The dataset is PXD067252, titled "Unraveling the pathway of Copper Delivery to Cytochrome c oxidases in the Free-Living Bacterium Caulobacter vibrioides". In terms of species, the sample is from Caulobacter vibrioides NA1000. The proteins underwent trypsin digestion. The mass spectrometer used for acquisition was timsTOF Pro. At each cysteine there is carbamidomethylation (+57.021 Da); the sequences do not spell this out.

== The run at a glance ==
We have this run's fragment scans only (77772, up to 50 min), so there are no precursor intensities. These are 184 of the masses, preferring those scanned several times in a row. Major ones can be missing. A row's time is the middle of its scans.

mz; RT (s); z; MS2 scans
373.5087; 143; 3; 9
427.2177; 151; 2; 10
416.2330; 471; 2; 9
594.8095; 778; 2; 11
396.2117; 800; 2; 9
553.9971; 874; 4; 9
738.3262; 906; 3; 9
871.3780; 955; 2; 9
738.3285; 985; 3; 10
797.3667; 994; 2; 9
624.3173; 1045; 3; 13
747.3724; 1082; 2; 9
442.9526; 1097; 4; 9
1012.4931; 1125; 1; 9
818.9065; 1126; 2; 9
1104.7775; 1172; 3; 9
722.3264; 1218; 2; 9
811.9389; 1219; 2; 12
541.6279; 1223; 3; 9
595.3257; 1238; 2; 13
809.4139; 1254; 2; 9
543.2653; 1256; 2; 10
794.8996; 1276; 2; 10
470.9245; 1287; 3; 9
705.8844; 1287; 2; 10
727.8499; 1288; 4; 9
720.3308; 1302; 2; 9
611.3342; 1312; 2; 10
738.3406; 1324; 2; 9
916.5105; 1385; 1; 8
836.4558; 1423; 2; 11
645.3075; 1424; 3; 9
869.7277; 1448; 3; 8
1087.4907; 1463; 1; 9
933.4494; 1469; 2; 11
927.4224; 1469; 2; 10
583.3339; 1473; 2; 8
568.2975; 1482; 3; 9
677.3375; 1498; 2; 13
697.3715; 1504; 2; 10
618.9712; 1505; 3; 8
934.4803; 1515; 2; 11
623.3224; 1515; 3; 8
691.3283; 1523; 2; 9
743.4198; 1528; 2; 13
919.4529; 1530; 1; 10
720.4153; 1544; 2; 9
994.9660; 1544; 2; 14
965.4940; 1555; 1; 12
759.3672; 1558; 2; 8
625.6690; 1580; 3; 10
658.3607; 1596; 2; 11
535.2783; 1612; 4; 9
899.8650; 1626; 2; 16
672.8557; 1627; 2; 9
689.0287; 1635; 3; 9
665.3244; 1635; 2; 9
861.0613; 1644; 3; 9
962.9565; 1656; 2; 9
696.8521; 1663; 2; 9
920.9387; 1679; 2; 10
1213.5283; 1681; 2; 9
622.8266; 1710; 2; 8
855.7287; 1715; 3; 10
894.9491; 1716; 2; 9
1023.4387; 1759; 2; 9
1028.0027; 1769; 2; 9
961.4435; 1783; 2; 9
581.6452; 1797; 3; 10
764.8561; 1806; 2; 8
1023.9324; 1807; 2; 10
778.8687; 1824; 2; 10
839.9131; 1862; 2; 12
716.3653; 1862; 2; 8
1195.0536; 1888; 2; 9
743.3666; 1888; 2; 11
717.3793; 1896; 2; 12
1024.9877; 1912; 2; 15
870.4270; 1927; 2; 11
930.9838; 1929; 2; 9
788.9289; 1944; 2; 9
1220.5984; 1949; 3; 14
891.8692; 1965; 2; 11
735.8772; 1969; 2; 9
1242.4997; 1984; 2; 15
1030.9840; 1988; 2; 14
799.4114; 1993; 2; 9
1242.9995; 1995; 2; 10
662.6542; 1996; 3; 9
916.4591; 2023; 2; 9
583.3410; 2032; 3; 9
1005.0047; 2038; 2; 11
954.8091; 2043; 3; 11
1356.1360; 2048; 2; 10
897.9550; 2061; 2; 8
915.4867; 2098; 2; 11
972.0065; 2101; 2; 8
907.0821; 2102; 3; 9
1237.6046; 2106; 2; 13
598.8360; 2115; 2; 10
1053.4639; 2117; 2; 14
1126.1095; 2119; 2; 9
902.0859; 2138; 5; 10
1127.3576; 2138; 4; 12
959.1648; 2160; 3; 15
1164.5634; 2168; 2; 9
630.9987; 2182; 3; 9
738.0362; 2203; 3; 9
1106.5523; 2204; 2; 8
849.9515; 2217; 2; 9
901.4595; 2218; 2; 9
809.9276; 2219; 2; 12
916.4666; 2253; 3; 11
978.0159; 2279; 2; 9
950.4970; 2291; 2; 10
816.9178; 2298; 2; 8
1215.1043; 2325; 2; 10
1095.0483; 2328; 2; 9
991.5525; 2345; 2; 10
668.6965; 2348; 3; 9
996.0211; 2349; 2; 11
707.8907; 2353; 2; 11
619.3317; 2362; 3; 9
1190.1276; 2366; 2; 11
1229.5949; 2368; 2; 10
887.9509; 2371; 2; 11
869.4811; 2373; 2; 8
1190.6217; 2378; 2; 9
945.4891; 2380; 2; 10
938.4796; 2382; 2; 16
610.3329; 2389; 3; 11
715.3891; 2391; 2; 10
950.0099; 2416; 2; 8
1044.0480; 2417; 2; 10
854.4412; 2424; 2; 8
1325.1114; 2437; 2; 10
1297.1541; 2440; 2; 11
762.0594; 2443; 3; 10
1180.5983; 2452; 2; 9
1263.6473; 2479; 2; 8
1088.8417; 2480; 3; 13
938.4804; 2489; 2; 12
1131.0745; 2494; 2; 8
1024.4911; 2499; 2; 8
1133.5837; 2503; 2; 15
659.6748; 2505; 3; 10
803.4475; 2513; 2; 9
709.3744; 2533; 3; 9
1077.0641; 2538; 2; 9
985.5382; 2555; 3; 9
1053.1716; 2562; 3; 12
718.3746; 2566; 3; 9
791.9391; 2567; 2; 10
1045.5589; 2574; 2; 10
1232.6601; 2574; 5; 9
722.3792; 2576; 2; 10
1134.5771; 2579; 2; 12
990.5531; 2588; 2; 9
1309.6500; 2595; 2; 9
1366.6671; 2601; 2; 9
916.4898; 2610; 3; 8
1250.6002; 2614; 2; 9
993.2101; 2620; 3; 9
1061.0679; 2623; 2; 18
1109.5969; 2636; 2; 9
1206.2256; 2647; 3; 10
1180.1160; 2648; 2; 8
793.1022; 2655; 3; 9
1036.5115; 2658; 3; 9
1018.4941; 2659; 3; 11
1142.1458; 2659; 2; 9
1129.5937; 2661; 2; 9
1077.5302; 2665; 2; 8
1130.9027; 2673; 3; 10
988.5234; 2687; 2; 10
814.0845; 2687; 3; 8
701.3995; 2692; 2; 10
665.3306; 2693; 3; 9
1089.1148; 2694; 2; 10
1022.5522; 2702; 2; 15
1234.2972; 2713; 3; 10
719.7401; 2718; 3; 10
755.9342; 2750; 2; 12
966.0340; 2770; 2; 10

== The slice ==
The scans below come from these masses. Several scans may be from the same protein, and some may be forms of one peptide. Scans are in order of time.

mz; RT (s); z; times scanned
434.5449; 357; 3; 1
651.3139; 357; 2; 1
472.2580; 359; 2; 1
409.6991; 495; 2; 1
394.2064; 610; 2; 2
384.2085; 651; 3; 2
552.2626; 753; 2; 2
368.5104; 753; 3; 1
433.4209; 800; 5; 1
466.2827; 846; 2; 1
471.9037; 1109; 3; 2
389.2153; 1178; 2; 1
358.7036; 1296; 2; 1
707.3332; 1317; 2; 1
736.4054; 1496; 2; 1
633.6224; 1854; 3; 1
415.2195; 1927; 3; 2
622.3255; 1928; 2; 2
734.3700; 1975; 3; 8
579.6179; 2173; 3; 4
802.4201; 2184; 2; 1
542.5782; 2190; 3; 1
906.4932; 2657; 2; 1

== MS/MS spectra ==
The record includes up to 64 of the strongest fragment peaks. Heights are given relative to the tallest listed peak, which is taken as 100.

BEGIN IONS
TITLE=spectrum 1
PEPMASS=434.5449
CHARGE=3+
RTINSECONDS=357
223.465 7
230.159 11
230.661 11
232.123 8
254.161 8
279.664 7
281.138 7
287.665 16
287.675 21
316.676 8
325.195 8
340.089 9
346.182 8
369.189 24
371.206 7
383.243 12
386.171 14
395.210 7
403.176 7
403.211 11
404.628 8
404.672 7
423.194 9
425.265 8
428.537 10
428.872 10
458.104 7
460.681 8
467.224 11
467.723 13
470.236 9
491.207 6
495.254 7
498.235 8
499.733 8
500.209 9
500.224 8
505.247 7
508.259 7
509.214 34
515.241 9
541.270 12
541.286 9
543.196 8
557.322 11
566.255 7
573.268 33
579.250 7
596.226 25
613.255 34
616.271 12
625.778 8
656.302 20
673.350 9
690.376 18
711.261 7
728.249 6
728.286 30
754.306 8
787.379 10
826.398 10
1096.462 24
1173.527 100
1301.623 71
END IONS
Fragment assignments:
230.159	y3++
287.675	y4++
467.224	y7++
573.268	y9++
254.161	b2+
369.189	b3+
498.235	b4+
613.255	b5+
728.286	b6+
500.209	b8++
557.322	y4-NH3+
787.379	y6-NH3+
596.226	b5-NH3+
711.261	b6-NH3+
491.207	b8-H2O++
470.236	a4+
428.537	prec-H2O+++
428.872	prec-NH3+++
1301.623	prec+
467.723	y7++ 13C
Interpretation: RPDEDDDRRK
Match probability: 99%
Also possible: none
From: Translation initiation factor IF-2 (infB, Q9AC25)

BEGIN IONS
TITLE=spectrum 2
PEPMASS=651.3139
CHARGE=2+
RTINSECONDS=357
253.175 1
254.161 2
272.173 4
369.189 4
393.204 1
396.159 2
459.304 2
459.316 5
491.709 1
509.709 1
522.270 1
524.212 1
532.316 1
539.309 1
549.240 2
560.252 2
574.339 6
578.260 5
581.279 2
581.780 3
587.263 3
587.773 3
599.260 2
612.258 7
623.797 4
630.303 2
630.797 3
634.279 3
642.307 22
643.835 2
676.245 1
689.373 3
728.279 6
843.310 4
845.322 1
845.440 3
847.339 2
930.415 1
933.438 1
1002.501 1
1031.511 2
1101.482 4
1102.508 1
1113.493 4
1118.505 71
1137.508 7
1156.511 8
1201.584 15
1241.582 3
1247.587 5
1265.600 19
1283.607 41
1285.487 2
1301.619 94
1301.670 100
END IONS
The same neutral mass as scan 1, in a different charge state and at about the same time. Shared peaks include scan 1's b2+, b3+ and b6+.
Fragment assignments:
459.316	y3+
574.339	y4+
689.373	y5+
933.438	y7+
254.161	b2+
369.189	b3+
728.279	b6+
843.310	b7+
578.260	b9++
1137.508	b9-H2O+
642.307	prec-H2O++
1301.619	prec+
Interpretation: RPDEDDDRRK
Match probability: 90%
Also possible: none
From: Translation initiation factor IF-2 (infB, Q9AC25)

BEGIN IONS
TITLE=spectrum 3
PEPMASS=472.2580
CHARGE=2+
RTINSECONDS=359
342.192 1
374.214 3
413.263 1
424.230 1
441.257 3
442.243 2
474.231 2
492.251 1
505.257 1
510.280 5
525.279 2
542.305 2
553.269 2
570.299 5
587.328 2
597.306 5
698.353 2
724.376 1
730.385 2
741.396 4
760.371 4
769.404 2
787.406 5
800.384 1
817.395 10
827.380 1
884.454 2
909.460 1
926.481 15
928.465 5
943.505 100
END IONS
Fragment assignments:
374.214	y3+
730.385	y7+
787.406	y8+
342.192	b4+
441.257	b5+
570.299	b6+
698.353	b7+
769.404	b8+
424.230	b5-NH3+
553.269	b6-NH3+
413.263	a5+
542.305	a6+
741.396	a8+
943.505	prec+
Interpretation: RGGAVEQAR
Match probability: 80%
Also possible: RGGVAEQAR 10%
From: Translation initiation factor IF-2 (infB, Q9AC25), if the peptide is right

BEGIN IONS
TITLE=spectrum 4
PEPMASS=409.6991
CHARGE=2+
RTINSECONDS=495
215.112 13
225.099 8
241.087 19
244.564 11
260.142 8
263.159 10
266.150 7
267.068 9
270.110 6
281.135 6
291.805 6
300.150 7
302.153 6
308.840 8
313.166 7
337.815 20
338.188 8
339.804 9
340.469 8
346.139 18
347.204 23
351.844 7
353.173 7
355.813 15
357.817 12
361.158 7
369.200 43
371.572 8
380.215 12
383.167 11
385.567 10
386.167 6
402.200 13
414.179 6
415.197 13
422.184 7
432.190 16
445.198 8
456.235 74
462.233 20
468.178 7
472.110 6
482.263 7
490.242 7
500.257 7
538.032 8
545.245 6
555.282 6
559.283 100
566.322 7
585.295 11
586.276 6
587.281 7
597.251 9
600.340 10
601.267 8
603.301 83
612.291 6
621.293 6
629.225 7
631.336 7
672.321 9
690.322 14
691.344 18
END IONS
Fragment assignments:
369.200	y3+
456.235	y4+
603.301	y5+
302.153	y5++
690.322	y6+
215.112	y2-NH3+
585.295	y5-H2O+
586.276	y5-NH3+
672.321	y6-H2O+
346.139	b3-NH3+
432.190	b4-H2O+
Interpretation: QSFSHGR
Match probability: 98%
Also possible: none
From: Translation initiation factor IF-2 (infB, Q9AC25)

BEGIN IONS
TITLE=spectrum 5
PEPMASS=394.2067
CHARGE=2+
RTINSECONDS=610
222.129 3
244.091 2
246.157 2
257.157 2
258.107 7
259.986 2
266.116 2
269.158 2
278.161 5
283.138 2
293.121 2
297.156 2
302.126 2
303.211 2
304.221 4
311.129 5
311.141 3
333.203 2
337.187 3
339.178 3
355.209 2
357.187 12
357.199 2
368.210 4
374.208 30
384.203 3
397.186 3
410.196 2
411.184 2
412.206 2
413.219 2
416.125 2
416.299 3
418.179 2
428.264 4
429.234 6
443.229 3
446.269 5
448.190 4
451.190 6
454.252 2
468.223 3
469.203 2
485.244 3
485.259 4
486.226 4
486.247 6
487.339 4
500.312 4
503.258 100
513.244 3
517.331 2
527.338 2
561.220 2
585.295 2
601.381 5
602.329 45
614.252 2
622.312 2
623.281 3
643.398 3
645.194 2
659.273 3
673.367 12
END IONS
Fragment assignments:
246.157	y2+
503.258	y4+
602.329	y5+
673.367	y6+
337.187	y6++
357.187	y3-NH3+
485.244	y4-H2O+
486.226	y4-NH3+
585.295	y5-NH3+
258.107	internal-EQ
Interpretation: GGAVEQAR
Match probability: 99%
Also possible: none
From: Translation initiation factor IF-2 (infB, Q9AC25)

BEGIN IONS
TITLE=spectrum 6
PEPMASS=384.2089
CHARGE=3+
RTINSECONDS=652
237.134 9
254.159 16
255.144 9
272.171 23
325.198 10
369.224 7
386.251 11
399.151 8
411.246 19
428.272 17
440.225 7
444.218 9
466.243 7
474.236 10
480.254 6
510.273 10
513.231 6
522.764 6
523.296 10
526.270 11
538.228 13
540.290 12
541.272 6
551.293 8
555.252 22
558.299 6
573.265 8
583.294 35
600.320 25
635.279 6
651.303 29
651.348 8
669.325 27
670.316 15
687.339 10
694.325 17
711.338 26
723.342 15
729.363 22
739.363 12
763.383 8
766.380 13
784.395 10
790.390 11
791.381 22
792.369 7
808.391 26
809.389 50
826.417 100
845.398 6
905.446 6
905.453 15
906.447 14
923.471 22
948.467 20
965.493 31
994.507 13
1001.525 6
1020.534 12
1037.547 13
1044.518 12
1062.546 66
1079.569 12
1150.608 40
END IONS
Fragment assignments:
272.171	y2+
428.272	y3+
600.320	y5+
729.363	y6+
826.417	y7+
1079.569	y9+
540.290	y9++
325.198	b3+
551.293	b5+
723.342	b7+
440.225	b8++
254.159	y2-H2O+
255.144	y2-NH3+
411.246	y3-NH3+
526.270	y4-NH3+
583.294	y5-NH3+
809.389	y7-NH3+
965.493	y8-NH3+
1062.546	y9-NH3+
523.296	a5+
1150.608	prec+
399.151	internal-PEGD
480.254	internal-PRPE
555.252	internal-PEGDR
Interpretation: APRPEGDRPR
Match probability: 99%
Also possible: none
From: Translation initiation factor IF-2 (infB, Q9AC25)

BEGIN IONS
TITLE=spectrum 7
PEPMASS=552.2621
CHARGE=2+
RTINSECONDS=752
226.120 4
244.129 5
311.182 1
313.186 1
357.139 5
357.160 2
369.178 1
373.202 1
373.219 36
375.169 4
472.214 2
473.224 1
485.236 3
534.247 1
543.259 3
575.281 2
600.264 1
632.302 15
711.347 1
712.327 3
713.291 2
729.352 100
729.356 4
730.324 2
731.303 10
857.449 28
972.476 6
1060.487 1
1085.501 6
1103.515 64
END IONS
Fragment assignments:
373.219	y3+
575.281	y5+
632.302	y6+
729.352	y7+
857.449	y8+
972.476	y9+
375.169	b3+
731.303	b7+
711.347	y7-H2O+
712.327	y7-NH3+
357.160	b3-H2O+
713.291	b7-H2O+
543.259	prec-H2O++
1103.515	prec+
244.129	internal-DK
357.139	internal-PGSD
Interpretation: MDKPGSDPTR
Match probability: 99%
Also possible: none
From: Translation initiation factor IF-2 (infB, Q9AC25)

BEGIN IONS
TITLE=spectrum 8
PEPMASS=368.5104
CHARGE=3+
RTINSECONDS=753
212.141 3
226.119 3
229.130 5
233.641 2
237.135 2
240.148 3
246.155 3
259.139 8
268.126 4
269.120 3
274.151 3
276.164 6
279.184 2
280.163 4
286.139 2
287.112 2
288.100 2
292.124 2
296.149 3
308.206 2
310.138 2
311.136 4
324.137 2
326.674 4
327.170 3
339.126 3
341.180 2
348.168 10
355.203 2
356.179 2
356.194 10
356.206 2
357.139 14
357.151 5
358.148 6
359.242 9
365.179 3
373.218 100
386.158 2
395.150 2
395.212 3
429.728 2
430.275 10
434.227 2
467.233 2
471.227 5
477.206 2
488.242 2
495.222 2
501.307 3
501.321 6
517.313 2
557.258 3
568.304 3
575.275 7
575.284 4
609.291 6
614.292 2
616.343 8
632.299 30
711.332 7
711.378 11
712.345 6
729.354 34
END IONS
Same neutral mass as scan 7, at another charge and at about the same time. The peaks in common include that scan's y3+, y5+, y6+ and y7+.
Fragment assignments:
276.164	y2+
373.218	y3+
488.242	y4+
575.275	y5+
632.299	y6+
729.354	y7+
365.179	y7++
259.139	y2-NH3+
355.203	y3-H2O+
356.194	y3-NH3+
557.258	y5-H2O+
614.292	y6-H2O+
711.332	y7-H2O+
357.151	b7-H2O++
341.180	internal-DKP
357.139	internal-PGSD
Interpretation: MDKPGSDPTR
Match probability: 99%
Also possible: none
From: Translation initiation factor IF-2 (infB, Q9AC25)

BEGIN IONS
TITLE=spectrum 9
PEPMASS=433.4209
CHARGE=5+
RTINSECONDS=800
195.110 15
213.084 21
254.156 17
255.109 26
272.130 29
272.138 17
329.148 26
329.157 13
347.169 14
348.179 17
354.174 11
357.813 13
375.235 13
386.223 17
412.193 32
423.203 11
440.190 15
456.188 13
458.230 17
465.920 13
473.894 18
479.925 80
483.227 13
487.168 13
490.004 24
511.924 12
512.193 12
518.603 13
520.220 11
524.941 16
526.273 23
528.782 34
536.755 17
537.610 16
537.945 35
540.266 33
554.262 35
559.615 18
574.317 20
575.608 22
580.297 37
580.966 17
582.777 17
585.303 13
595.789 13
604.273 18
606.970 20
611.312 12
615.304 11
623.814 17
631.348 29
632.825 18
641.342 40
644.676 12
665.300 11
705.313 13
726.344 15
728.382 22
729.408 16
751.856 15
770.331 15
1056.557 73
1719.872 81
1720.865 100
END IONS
Fragment assignments:
375.235	y3+
631.348	y5+
1056.557	y9+
528.782	y9++
641.342	y11++
479.925	y12+++
329.157	b3+
554.262	b5+
582.777	b11++
632.825	y11-NH3++
1719.872	y15-H2O+
1720.865	y15-NH3+
526.273	a5+
Interpretation: GDRPQGDRPQGDRPQQTVR
Match probability: 90%
Also possible: none
From: Translation initiation factor IF-2 (infB, Q9AC25)

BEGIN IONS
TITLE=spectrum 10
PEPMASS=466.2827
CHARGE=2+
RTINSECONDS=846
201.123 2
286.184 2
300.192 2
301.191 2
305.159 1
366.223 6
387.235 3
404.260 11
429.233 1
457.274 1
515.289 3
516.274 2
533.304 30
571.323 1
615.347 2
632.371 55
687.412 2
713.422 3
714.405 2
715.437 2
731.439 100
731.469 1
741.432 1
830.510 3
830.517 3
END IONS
Fragment assignments:
404.260	y3+
533.304	y4+
632.371	y5+
731.439	y6+
366.223	y6++
830.510	y7+
201.123	b2+
300.192	b3+
286.184	y2-NH3+
387.235	y3-NH3+
515.289	y4-H2O+
516.274	y4-NH3+
615.347	y5-NH3+
713.422	y6-H2O+
457.274	prec-H2O++
429.233	internal-VVET
Interpretation: TVVVETKR
Match probability: 99%
Also possible: none
From: Translation initiation factor IF-2 (infB, Q9AC25)

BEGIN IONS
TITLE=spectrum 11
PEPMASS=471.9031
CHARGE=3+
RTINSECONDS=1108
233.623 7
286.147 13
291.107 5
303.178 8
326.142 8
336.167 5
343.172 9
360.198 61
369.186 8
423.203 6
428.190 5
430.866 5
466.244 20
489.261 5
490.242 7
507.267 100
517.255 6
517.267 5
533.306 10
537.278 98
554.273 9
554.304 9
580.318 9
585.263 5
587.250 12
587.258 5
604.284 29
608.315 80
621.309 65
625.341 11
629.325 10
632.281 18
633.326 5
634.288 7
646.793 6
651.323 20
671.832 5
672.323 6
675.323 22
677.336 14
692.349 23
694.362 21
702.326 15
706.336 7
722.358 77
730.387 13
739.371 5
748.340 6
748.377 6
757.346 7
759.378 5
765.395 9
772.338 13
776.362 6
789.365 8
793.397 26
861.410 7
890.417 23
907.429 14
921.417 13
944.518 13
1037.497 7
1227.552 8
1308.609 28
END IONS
Fragment assignments:
303.178	y2+
360.198	y3+
507.267	y4+
621.309	y5+
692.349	y6+
671.832	y12++
537.278	b5+
608.315	b6+
722.358	b7+
793.397	b8+
907.429	b9+
286.147	y2-NH3+
343.172	y3-NH3+
490.242	y4-NH3+
604.284	y5-NH3+
675.323	y6-NH3+
789.365	y7-NH3+
776.362	b8-NH3+
890.417	b9-NH3+
580.318	a6+
694.362	a7+
765.395	a8+
369.186	internal-RPD
466.244	internal-PRPD
651.323	internal-PRPDAN
Interpretation: APRPDANANFGQR
Match probability: 99%
Also possible: none
From: Translation initiation factor IF-2 (infB, Q9AC25)

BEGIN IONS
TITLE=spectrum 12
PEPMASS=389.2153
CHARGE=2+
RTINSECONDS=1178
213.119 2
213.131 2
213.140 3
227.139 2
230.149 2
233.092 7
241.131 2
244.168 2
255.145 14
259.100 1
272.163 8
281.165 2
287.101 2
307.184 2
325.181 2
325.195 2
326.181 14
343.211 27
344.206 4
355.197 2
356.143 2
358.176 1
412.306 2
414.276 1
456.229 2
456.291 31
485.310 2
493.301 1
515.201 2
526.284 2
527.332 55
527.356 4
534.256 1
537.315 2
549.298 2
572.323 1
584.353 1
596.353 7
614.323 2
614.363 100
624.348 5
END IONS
Fragment assignments:
343.211	y3+
456.291	y4+
527.332	y5+
614.363	y6+
255.145	y2-NH3+
326.181	y3-NH3+
596.353	y6-H2O+
233.092	b2-H2O+
Interpretation: YSALAPR
Match probability: 99%
Also possible: none
From: Translation initiation factor IF-2 (infB, Q9AC25)

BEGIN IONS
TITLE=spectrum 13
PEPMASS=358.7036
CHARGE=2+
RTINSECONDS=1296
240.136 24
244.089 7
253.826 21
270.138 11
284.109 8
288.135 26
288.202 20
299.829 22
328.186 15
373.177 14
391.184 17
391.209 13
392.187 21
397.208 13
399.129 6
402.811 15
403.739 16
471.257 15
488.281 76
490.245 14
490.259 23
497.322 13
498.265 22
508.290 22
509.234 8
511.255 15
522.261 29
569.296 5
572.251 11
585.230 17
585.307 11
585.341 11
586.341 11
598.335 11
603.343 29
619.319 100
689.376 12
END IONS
Fragment assignments: no ion series assigned
Interpretation: unidentified

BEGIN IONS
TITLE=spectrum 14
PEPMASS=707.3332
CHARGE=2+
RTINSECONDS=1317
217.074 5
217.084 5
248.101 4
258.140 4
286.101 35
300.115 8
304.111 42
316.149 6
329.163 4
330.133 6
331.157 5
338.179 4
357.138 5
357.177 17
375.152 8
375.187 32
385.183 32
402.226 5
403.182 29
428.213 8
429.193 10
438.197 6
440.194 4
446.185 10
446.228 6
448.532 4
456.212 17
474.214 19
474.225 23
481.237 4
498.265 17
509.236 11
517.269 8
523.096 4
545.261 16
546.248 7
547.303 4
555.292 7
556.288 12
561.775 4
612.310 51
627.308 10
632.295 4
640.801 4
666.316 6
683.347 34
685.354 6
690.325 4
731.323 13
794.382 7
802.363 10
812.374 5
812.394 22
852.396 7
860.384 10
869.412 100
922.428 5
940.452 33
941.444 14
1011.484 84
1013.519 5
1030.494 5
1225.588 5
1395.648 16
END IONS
Fragment assignments:
385.183	y3+
498.265	y4+
555.292	y5+
612.310	y6+
683.347	y7+
812.394	y8+
869.412	y9+
940.452	y10+
1011.484	y11+
1225.588	y13+
304.111	b3+
403.182	b4+
474.225	b5+
545.261	b6+
731.323	b8+
802.363	b9+
481.237	y4-NH3+
666.316	y7-NH3+
794.382	y8-H2O+
852.396	y9-NH3+
922.428	y10-H2O+
286.101	b3-H2O+
456.212	b5-H2O+
375.187	a4+
446.228	a5+
217.084	internal-TD
316.149	internal-TDV
357.177	internal-DVAA
Interpretation: STDVAAGEAGGITQH
Match probability: 99%
Also possible: none
From: Translation initiation factor IF-2 (infB, Q9AC25)

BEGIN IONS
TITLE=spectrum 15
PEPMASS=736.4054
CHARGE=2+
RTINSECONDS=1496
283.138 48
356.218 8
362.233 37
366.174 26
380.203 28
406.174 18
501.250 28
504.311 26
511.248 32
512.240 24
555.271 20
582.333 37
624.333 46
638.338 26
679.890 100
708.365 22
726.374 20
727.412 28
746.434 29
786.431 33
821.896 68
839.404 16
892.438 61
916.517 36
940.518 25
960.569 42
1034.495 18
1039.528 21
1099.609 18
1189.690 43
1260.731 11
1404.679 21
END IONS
Fragment assignments:
362.233	y3+
504.311	y5+
746.434	y7+
960.569	y9+
1189.690	y12+
1260.731	y13+
283.138	b3+
512.240	b6+
726.374	b8+
1039.528	b11+
366.174	b4-H2O+
708.365	b8-H2O+
727.412	prec-H2O++
356.218	internal-IEI
Interpretation: NPATGATIEIAASKK
Match probability: 98%
Also possible: none
From: DNA-binding protein HU (CCNA_02416, A0A0H3CAE3)

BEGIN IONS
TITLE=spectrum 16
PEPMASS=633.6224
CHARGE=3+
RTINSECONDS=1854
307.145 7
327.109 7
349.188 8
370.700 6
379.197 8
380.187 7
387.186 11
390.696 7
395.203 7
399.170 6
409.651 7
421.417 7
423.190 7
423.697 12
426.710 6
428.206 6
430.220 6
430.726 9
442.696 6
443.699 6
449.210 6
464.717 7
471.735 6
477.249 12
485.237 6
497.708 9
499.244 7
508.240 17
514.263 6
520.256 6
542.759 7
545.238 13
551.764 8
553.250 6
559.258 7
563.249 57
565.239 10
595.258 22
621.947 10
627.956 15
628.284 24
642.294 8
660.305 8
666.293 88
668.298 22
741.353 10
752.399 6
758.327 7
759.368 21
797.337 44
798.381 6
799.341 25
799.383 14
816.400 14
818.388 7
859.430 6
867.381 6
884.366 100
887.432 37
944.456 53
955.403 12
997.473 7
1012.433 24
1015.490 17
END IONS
Fragment assignments:
349.188	y3+
595.258	y5+
666.293	y6+
797.337	y7+
399.170	y7++
884.366	y8+
442.696	y8++
955.403	y9+
1012.433	y10+
563.249	b5+
660.305	b6+
759.368	b7+
380.187	b7++
816.400	b8+
887.432	b9+
944.456	b10+
1015.490	b11+
508.240	b11++
551.764	b12++
497.708	y10-H2O++
545.238	b5-H2O+
642.294	b6-H2O+
741.353	b7-H2O+
798.381	b8-H2O+
997.473	b11-H2O+
499.244	b11-H2O++
542.759	b12-H2O++
859.430	a9+
627.956	prec-NH3+++
Interpretation: EKSM[+15.9949]APVGAGASMADMMAK
Match probability: 99%
Also possible: none
From: Translation initiation factor IF-2 (infB, Q9AC25)

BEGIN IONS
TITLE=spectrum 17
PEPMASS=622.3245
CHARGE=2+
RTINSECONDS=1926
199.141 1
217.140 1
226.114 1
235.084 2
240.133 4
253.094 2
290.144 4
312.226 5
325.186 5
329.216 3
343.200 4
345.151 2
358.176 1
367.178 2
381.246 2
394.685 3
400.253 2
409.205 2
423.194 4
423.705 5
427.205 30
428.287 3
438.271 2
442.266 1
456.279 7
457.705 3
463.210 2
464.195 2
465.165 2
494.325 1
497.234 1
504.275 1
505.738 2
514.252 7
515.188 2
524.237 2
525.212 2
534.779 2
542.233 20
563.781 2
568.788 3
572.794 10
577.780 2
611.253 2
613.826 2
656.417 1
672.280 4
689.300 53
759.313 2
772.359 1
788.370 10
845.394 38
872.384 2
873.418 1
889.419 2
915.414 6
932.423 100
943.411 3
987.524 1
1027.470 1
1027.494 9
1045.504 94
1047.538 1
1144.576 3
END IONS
Fragment assignments:
290.144	y2+
427.205	y3+
542.233	y4+
689.300	y5+
345.151	y5++
788.370	y6+
394.685	y6++
845.394	y7+
423.194	y7++
932.423	y8+
1045.504	y9+
1144.576	y10+
572.794	y10++
199.141	b2+
312.226	b3+
456.279	b5+
525.212	y4-NH3+
672.280	y5-NH3+
915.414	y8-NH3+
457.705	y8-H2O++
1027.494	y9-H2O+
514.252	y9-H2O++
563.781	y10-H2O++
381.246	b4-H2O+
438.271	b5-H2O+
428.287	a5+
253.094	internal-DH
515.188	internal-FDHD
Interpretation: VVLSGVFDHDR
Match probability: 99%
Also possible: none
From: SURF1-like protein (CCNA_01847, A0A0H3CAG2)

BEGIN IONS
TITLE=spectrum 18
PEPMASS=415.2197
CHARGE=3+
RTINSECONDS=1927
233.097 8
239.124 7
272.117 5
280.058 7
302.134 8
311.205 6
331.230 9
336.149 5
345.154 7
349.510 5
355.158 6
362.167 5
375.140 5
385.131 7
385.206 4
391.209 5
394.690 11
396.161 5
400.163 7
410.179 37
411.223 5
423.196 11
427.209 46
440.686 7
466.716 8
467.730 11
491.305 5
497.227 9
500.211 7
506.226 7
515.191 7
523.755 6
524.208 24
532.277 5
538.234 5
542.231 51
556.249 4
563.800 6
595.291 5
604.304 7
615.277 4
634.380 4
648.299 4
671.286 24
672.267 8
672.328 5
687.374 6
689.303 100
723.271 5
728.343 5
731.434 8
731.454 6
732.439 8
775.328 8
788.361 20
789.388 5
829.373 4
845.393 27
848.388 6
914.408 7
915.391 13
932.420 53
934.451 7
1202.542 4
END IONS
The same neutral mass as scan 17, in a different charge state and at about the same time. The peaks in common include scan 17's y4+, y5+, y5++, y6+, y6++, y7+, y7++ and y8+.
Fragment assignments:
427.209	y3+
542.231	y4+
689.303	y5+
345.154	y5++
788.361	y6+
394.690	y6++
845.393	y7+
423.196	y7++
932.420	y8+
466.716	y8++
410.179	y3-NH3+
671.286	y5-H2O+
672.267	y5-NH3+
336.149	y5-H2O++
914.408	y8-H2O+
915.391	y8-NH3+
400.163	internal-FDH
515.191	internal-FDHD
Interpretation: VVLSGVFDHDR
Match probability: 99%
Also possible: none
From: SURF1-like protein (CCNA_01847, A0A0H3CAG2)

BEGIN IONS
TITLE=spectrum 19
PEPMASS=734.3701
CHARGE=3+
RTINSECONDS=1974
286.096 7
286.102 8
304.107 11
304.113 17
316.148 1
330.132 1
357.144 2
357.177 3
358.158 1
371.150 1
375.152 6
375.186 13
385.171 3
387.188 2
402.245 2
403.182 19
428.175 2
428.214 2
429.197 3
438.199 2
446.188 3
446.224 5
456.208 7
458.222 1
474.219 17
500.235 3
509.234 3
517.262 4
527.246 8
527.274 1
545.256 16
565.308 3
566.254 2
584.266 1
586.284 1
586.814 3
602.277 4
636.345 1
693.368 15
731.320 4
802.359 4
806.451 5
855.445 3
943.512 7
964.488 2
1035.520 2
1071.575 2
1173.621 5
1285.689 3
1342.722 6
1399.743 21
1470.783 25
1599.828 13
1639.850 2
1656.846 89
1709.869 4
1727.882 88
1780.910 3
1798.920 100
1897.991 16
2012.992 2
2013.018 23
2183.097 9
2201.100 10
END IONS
Against scan 14, the neutral mass is about 787.44 Da heavier. The peaks in common include scan 14's b3+, b4+, b5+, b6+, b8+ and b9+. Shifted by that mass: that scan's y4+ to 1285.689 (y11+ here), y5+ to 1342.722 (y12+ here), y6+ to 1399.743 (y13+ here), y7+ to 1470.783 (y14+ here), y8+ to 1599.828 (y15+ here).
Fragment assignments:
402.245	y3+
565.308	y4+
636.345	y5+
693.368	y6+
806.451	y7+
943.512	y8+
1071.575	y9+
586.814	y10++
1285.689	y11+
1342.722	y12+
1399.743	y13+
1470.783	y14+
1599.828	y15+
1656.846	y16+
1727.882	y17+
1798.920	y18+
1897.991	y19+
2013.018	y20+
304.113	b3+
403.182	b4+
474.219	b5+
545.256	b6+
602.277	b7+
731.320	b8+
802.359	b9+
1709.869	y17-H2O+
855.445	y17-H2O++
1780.910	y18-H2O+
286.102	b3-H2O+
385.171	b4-H2O+
456.208	b5-H2O+
527.246	b6-H2O+
584.266	b7-H2O+
375.186	a4+
446.224	a5+
517.262	a6+
2201.100	prec+
316.148	internal-TDV
357.177	internal-DVAA
387.188	internal-TDVA
Interpretation: STDVAAGEAGGITQHIGAYQVR
Match probability: 99%
Also possible: none
From: Translation initiation factor IF-2 (infB, Q9AC25)

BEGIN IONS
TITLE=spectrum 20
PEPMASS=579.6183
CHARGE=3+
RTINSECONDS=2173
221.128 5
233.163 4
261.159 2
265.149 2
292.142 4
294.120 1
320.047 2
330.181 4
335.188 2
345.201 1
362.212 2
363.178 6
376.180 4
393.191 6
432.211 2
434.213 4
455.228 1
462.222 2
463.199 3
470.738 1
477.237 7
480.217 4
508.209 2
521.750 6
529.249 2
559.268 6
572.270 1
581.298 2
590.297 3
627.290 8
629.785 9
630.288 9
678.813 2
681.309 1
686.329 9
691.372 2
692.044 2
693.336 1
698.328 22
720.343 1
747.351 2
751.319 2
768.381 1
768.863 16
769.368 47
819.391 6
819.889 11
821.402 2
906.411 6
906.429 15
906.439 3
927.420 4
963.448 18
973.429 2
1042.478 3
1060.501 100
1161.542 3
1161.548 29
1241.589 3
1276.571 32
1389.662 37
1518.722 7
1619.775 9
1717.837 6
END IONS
Fragment assignments:
393.191	y3+
480.217	y4+
627.290	y5+
698.328	y6+
769.368	y7+
906.429	y8+
963.448	y9+
1060.501	y10+
1161.548	y11+
1276.571	y12+
1389.662	y13+
768.863	y14++
819.391	y15++
463.199	y4-NH3+
681.309	y6-NH3+
376.180	y7-H2O++
1042.478	y10-H2O+
521.750	y10-H2O++
572.270	y11-H2O++
629.785	y12-H2O++
686.329	y13-H2O++
1518.722	y14-H2O+
1619.775	y15-H2O+
330.181	b3-H2O+
233.163	internal-FL-CO
261.159	internal-FL
292.142	internal-PGH
363.178	internal-PGHA
434.213	internal-PGHAA
477.237	internal-TFLD
630.288	y12-H2O++ 13C
Interpretation: VTFLDTPGHAAFSSMR
Match probability: 70%
Also possible: VTFLDTPGHAAFSAM[+15.9949]R 20%
From: Translation initiation factor IF-2 (infB, Q9AC25), if the peptide is right

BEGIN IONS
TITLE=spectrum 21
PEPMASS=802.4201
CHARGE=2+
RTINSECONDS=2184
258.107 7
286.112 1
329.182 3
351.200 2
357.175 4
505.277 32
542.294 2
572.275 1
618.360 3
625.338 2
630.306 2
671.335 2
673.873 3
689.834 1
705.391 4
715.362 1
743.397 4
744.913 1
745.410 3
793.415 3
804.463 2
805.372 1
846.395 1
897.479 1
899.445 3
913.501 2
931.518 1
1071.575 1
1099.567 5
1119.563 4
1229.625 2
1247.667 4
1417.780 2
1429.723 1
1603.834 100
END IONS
Fragment assignments:
351.200	y3+
505.277	y5+
618.360	y6+
705.391	y7+
804.463	y8+
1119.563	y11+
1247.667	y12+
673.873	y13++
1417.780	y14+
744.913	y15++
258.107	b3+
357.175	b4+
542.294	b6+
671.335	b7+
899.445	b9+
1099.567	b11+
329.182	a4+
1071.575	a11+
793.415	prec-H2O++
1603.834	prec+
Interpretation: DAAVKGEEVSIPGFGK
Match probability: 99%
Also possible: none
From: DNA-binding protein HU (CCNA_02416, A0A0H3CAE3)

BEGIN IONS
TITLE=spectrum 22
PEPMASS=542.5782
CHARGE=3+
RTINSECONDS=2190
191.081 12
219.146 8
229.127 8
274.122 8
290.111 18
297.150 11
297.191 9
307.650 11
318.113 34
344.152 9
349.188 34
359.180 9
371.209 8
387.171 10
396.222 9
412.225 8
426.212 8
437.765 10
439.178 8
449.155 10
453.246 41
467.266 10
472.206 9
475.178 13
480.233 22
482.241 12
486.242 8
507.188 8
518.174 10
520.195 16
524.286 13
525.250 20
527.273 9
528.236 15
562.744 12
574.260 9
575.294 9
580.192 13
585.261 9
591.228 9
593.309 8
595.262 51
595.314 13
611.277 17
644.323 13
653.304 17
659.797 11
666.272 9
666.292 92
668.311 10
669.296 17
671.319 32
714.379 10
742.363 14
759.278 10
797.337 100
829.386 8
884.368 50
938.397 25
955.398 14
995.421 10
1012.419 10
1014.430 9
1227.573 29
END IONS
Relative to scan 16, the neutral mass is about 273.13 Da lighter. The peaks in common include that scan's y3+, y5+, y6+, y7+, y8+, y9+ and y10+. Shifted by that mass: that scan's b6+ to 387.171 (b4+ here), b7+ to 486.242 (b5+ here), b10+ to 671.319 (b8+ here), b11+ to 742.363 (b9+ here).
Fragment assignments:
349.188	y3+
480.233	y4+
595.262	y5+
666.292	y6+
797.337	y7+
884.368	y8+
955.398	y9+
1012.419	y10+
387.171	b4+
486.242	b5+
671.319	b8+
742.363	b9+
829.386	b10+
611.277	y13-H2O++
659.797	y14-H2O++
525.250	b6-H2O+
653.304	b8-H2O+
318.113	internal-MAD
449.155	internal-MADM
453.246	internal-PVGAGA
Interpretation: SMAPVGAGASMADMMAK
Match probability: 99%
Also possible: none
From: Translation initiation factor IF-2 (infB, Q9AC25)

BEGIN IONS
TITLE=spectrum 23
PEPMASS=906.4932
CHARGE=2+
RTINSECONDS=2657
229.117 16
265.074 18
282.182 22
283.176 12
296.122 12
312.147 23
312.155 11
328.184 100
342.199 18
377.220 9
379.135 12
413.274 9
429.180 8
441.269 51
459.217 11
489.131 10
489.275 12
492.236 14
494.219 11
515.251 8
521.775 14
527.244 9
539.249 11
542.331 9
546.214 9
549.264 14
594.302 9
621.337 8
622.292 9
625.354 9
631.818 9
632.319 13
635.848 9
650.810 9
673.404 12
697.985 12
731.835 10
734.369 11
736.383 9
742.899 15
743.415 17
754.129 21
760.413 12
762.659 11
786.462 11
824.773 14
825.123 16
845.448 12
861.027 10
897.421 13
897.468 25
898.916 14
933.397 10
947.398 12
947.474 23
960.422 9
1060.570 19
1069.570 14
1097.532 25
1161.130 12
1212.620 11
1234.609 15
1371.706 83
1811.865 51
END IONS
Fragment assignments:
489.275	y4+
947.474	y8+
1371.706	y12+
742.899	y13++
229.117	b2+
328.184	b3+
441.269	b4+
521.775	y9-H2O++
413.274	a4+
312.155	internal-PDV
625.354	internal-PDVITV
Interpretation: EVVIPDVITVQ[+0.9840]ELSNR
Match probability: 40%
Also possible: none
From: Translation initiation factor IF-2 (infB, Q9AC25), if the peptide is right

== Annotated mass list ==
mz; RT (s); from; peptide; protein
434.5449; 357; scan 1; RPDEDDDRRK; infB
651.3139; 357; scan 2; RPDEDDDRRK; infB
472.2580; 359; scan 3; RGGAVEQAR (uncertain); infB, if the peptide is right
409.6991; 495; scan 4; QSFSHGR; infB
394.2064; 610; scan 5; GGAVEQAR; infB
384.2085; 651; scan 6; APRPEGDRPR; infB
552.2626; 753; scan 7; MDKPGSDPTR; infB
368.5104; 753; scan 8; MDKPGSDPTR; infB
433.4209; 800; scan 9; GDRPQGDRPQGDRPQQTVR; infB
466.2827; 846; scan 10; TVVVETKR; infB
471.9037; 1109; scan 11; APRPDANANFGQR; infB
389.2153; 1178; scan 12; YSALAPR; infB
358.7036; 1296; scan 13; unknown; -
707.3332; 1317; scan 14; STDVAAGEAGGITQH; infB
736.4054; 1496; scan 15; NPATGATIEIAASKK; DNA-binding protein HU (A0A0H3CAE3)
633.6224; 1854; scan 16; EKSM[+15.9949]APVGAGASMADMMAK; infB
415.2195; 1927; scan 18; VVLSGVFDHDR; SURF1-like protein (A0A0H3CAG2)
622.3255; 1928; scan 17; VVLSGVFDHDR; SURF1-like protein (A0A0H3CAG2)
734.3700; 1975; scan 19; STDVAAGEAGGITQHIGAYQVR; infB
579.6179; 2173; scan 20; VTFLDTPGHAAFSSMR (uncertain); infB, if the peptide is right
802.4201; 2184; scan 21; DAAVKGEEVSIPGFGK; DNA-binding protein HU (A0A0H3CAE3)
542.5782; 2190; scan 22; SMAPVGAGASMADMMAK; infB
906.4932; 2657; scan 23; EVVIPDVITVQ[+0.9840]ELSNR (only a guess); infB, if the peptide is right

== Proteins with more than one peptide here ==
- Scans 1, 2, 4, 5, 6, 7, 8, 9, 10, 11, 12, 14, 16, 19 and 22: 13 peptides of Translation initiation factor IF-2 (infB, Q9AC25). These scans cover residues 32-38, 41-48, 237-259, 277-302, 349-358, 414-421, 529-550, 617-626 and 780-798 of its 1009 residues. Scans 3, 20 and 23 may belong here too.
- Scans 15 and 21: 2 peptides of DNA-binding protein HU (CCNA_02416, A0A0H3CAE3). These scans cover residues 35-50 and 63-77 of its 92 residues.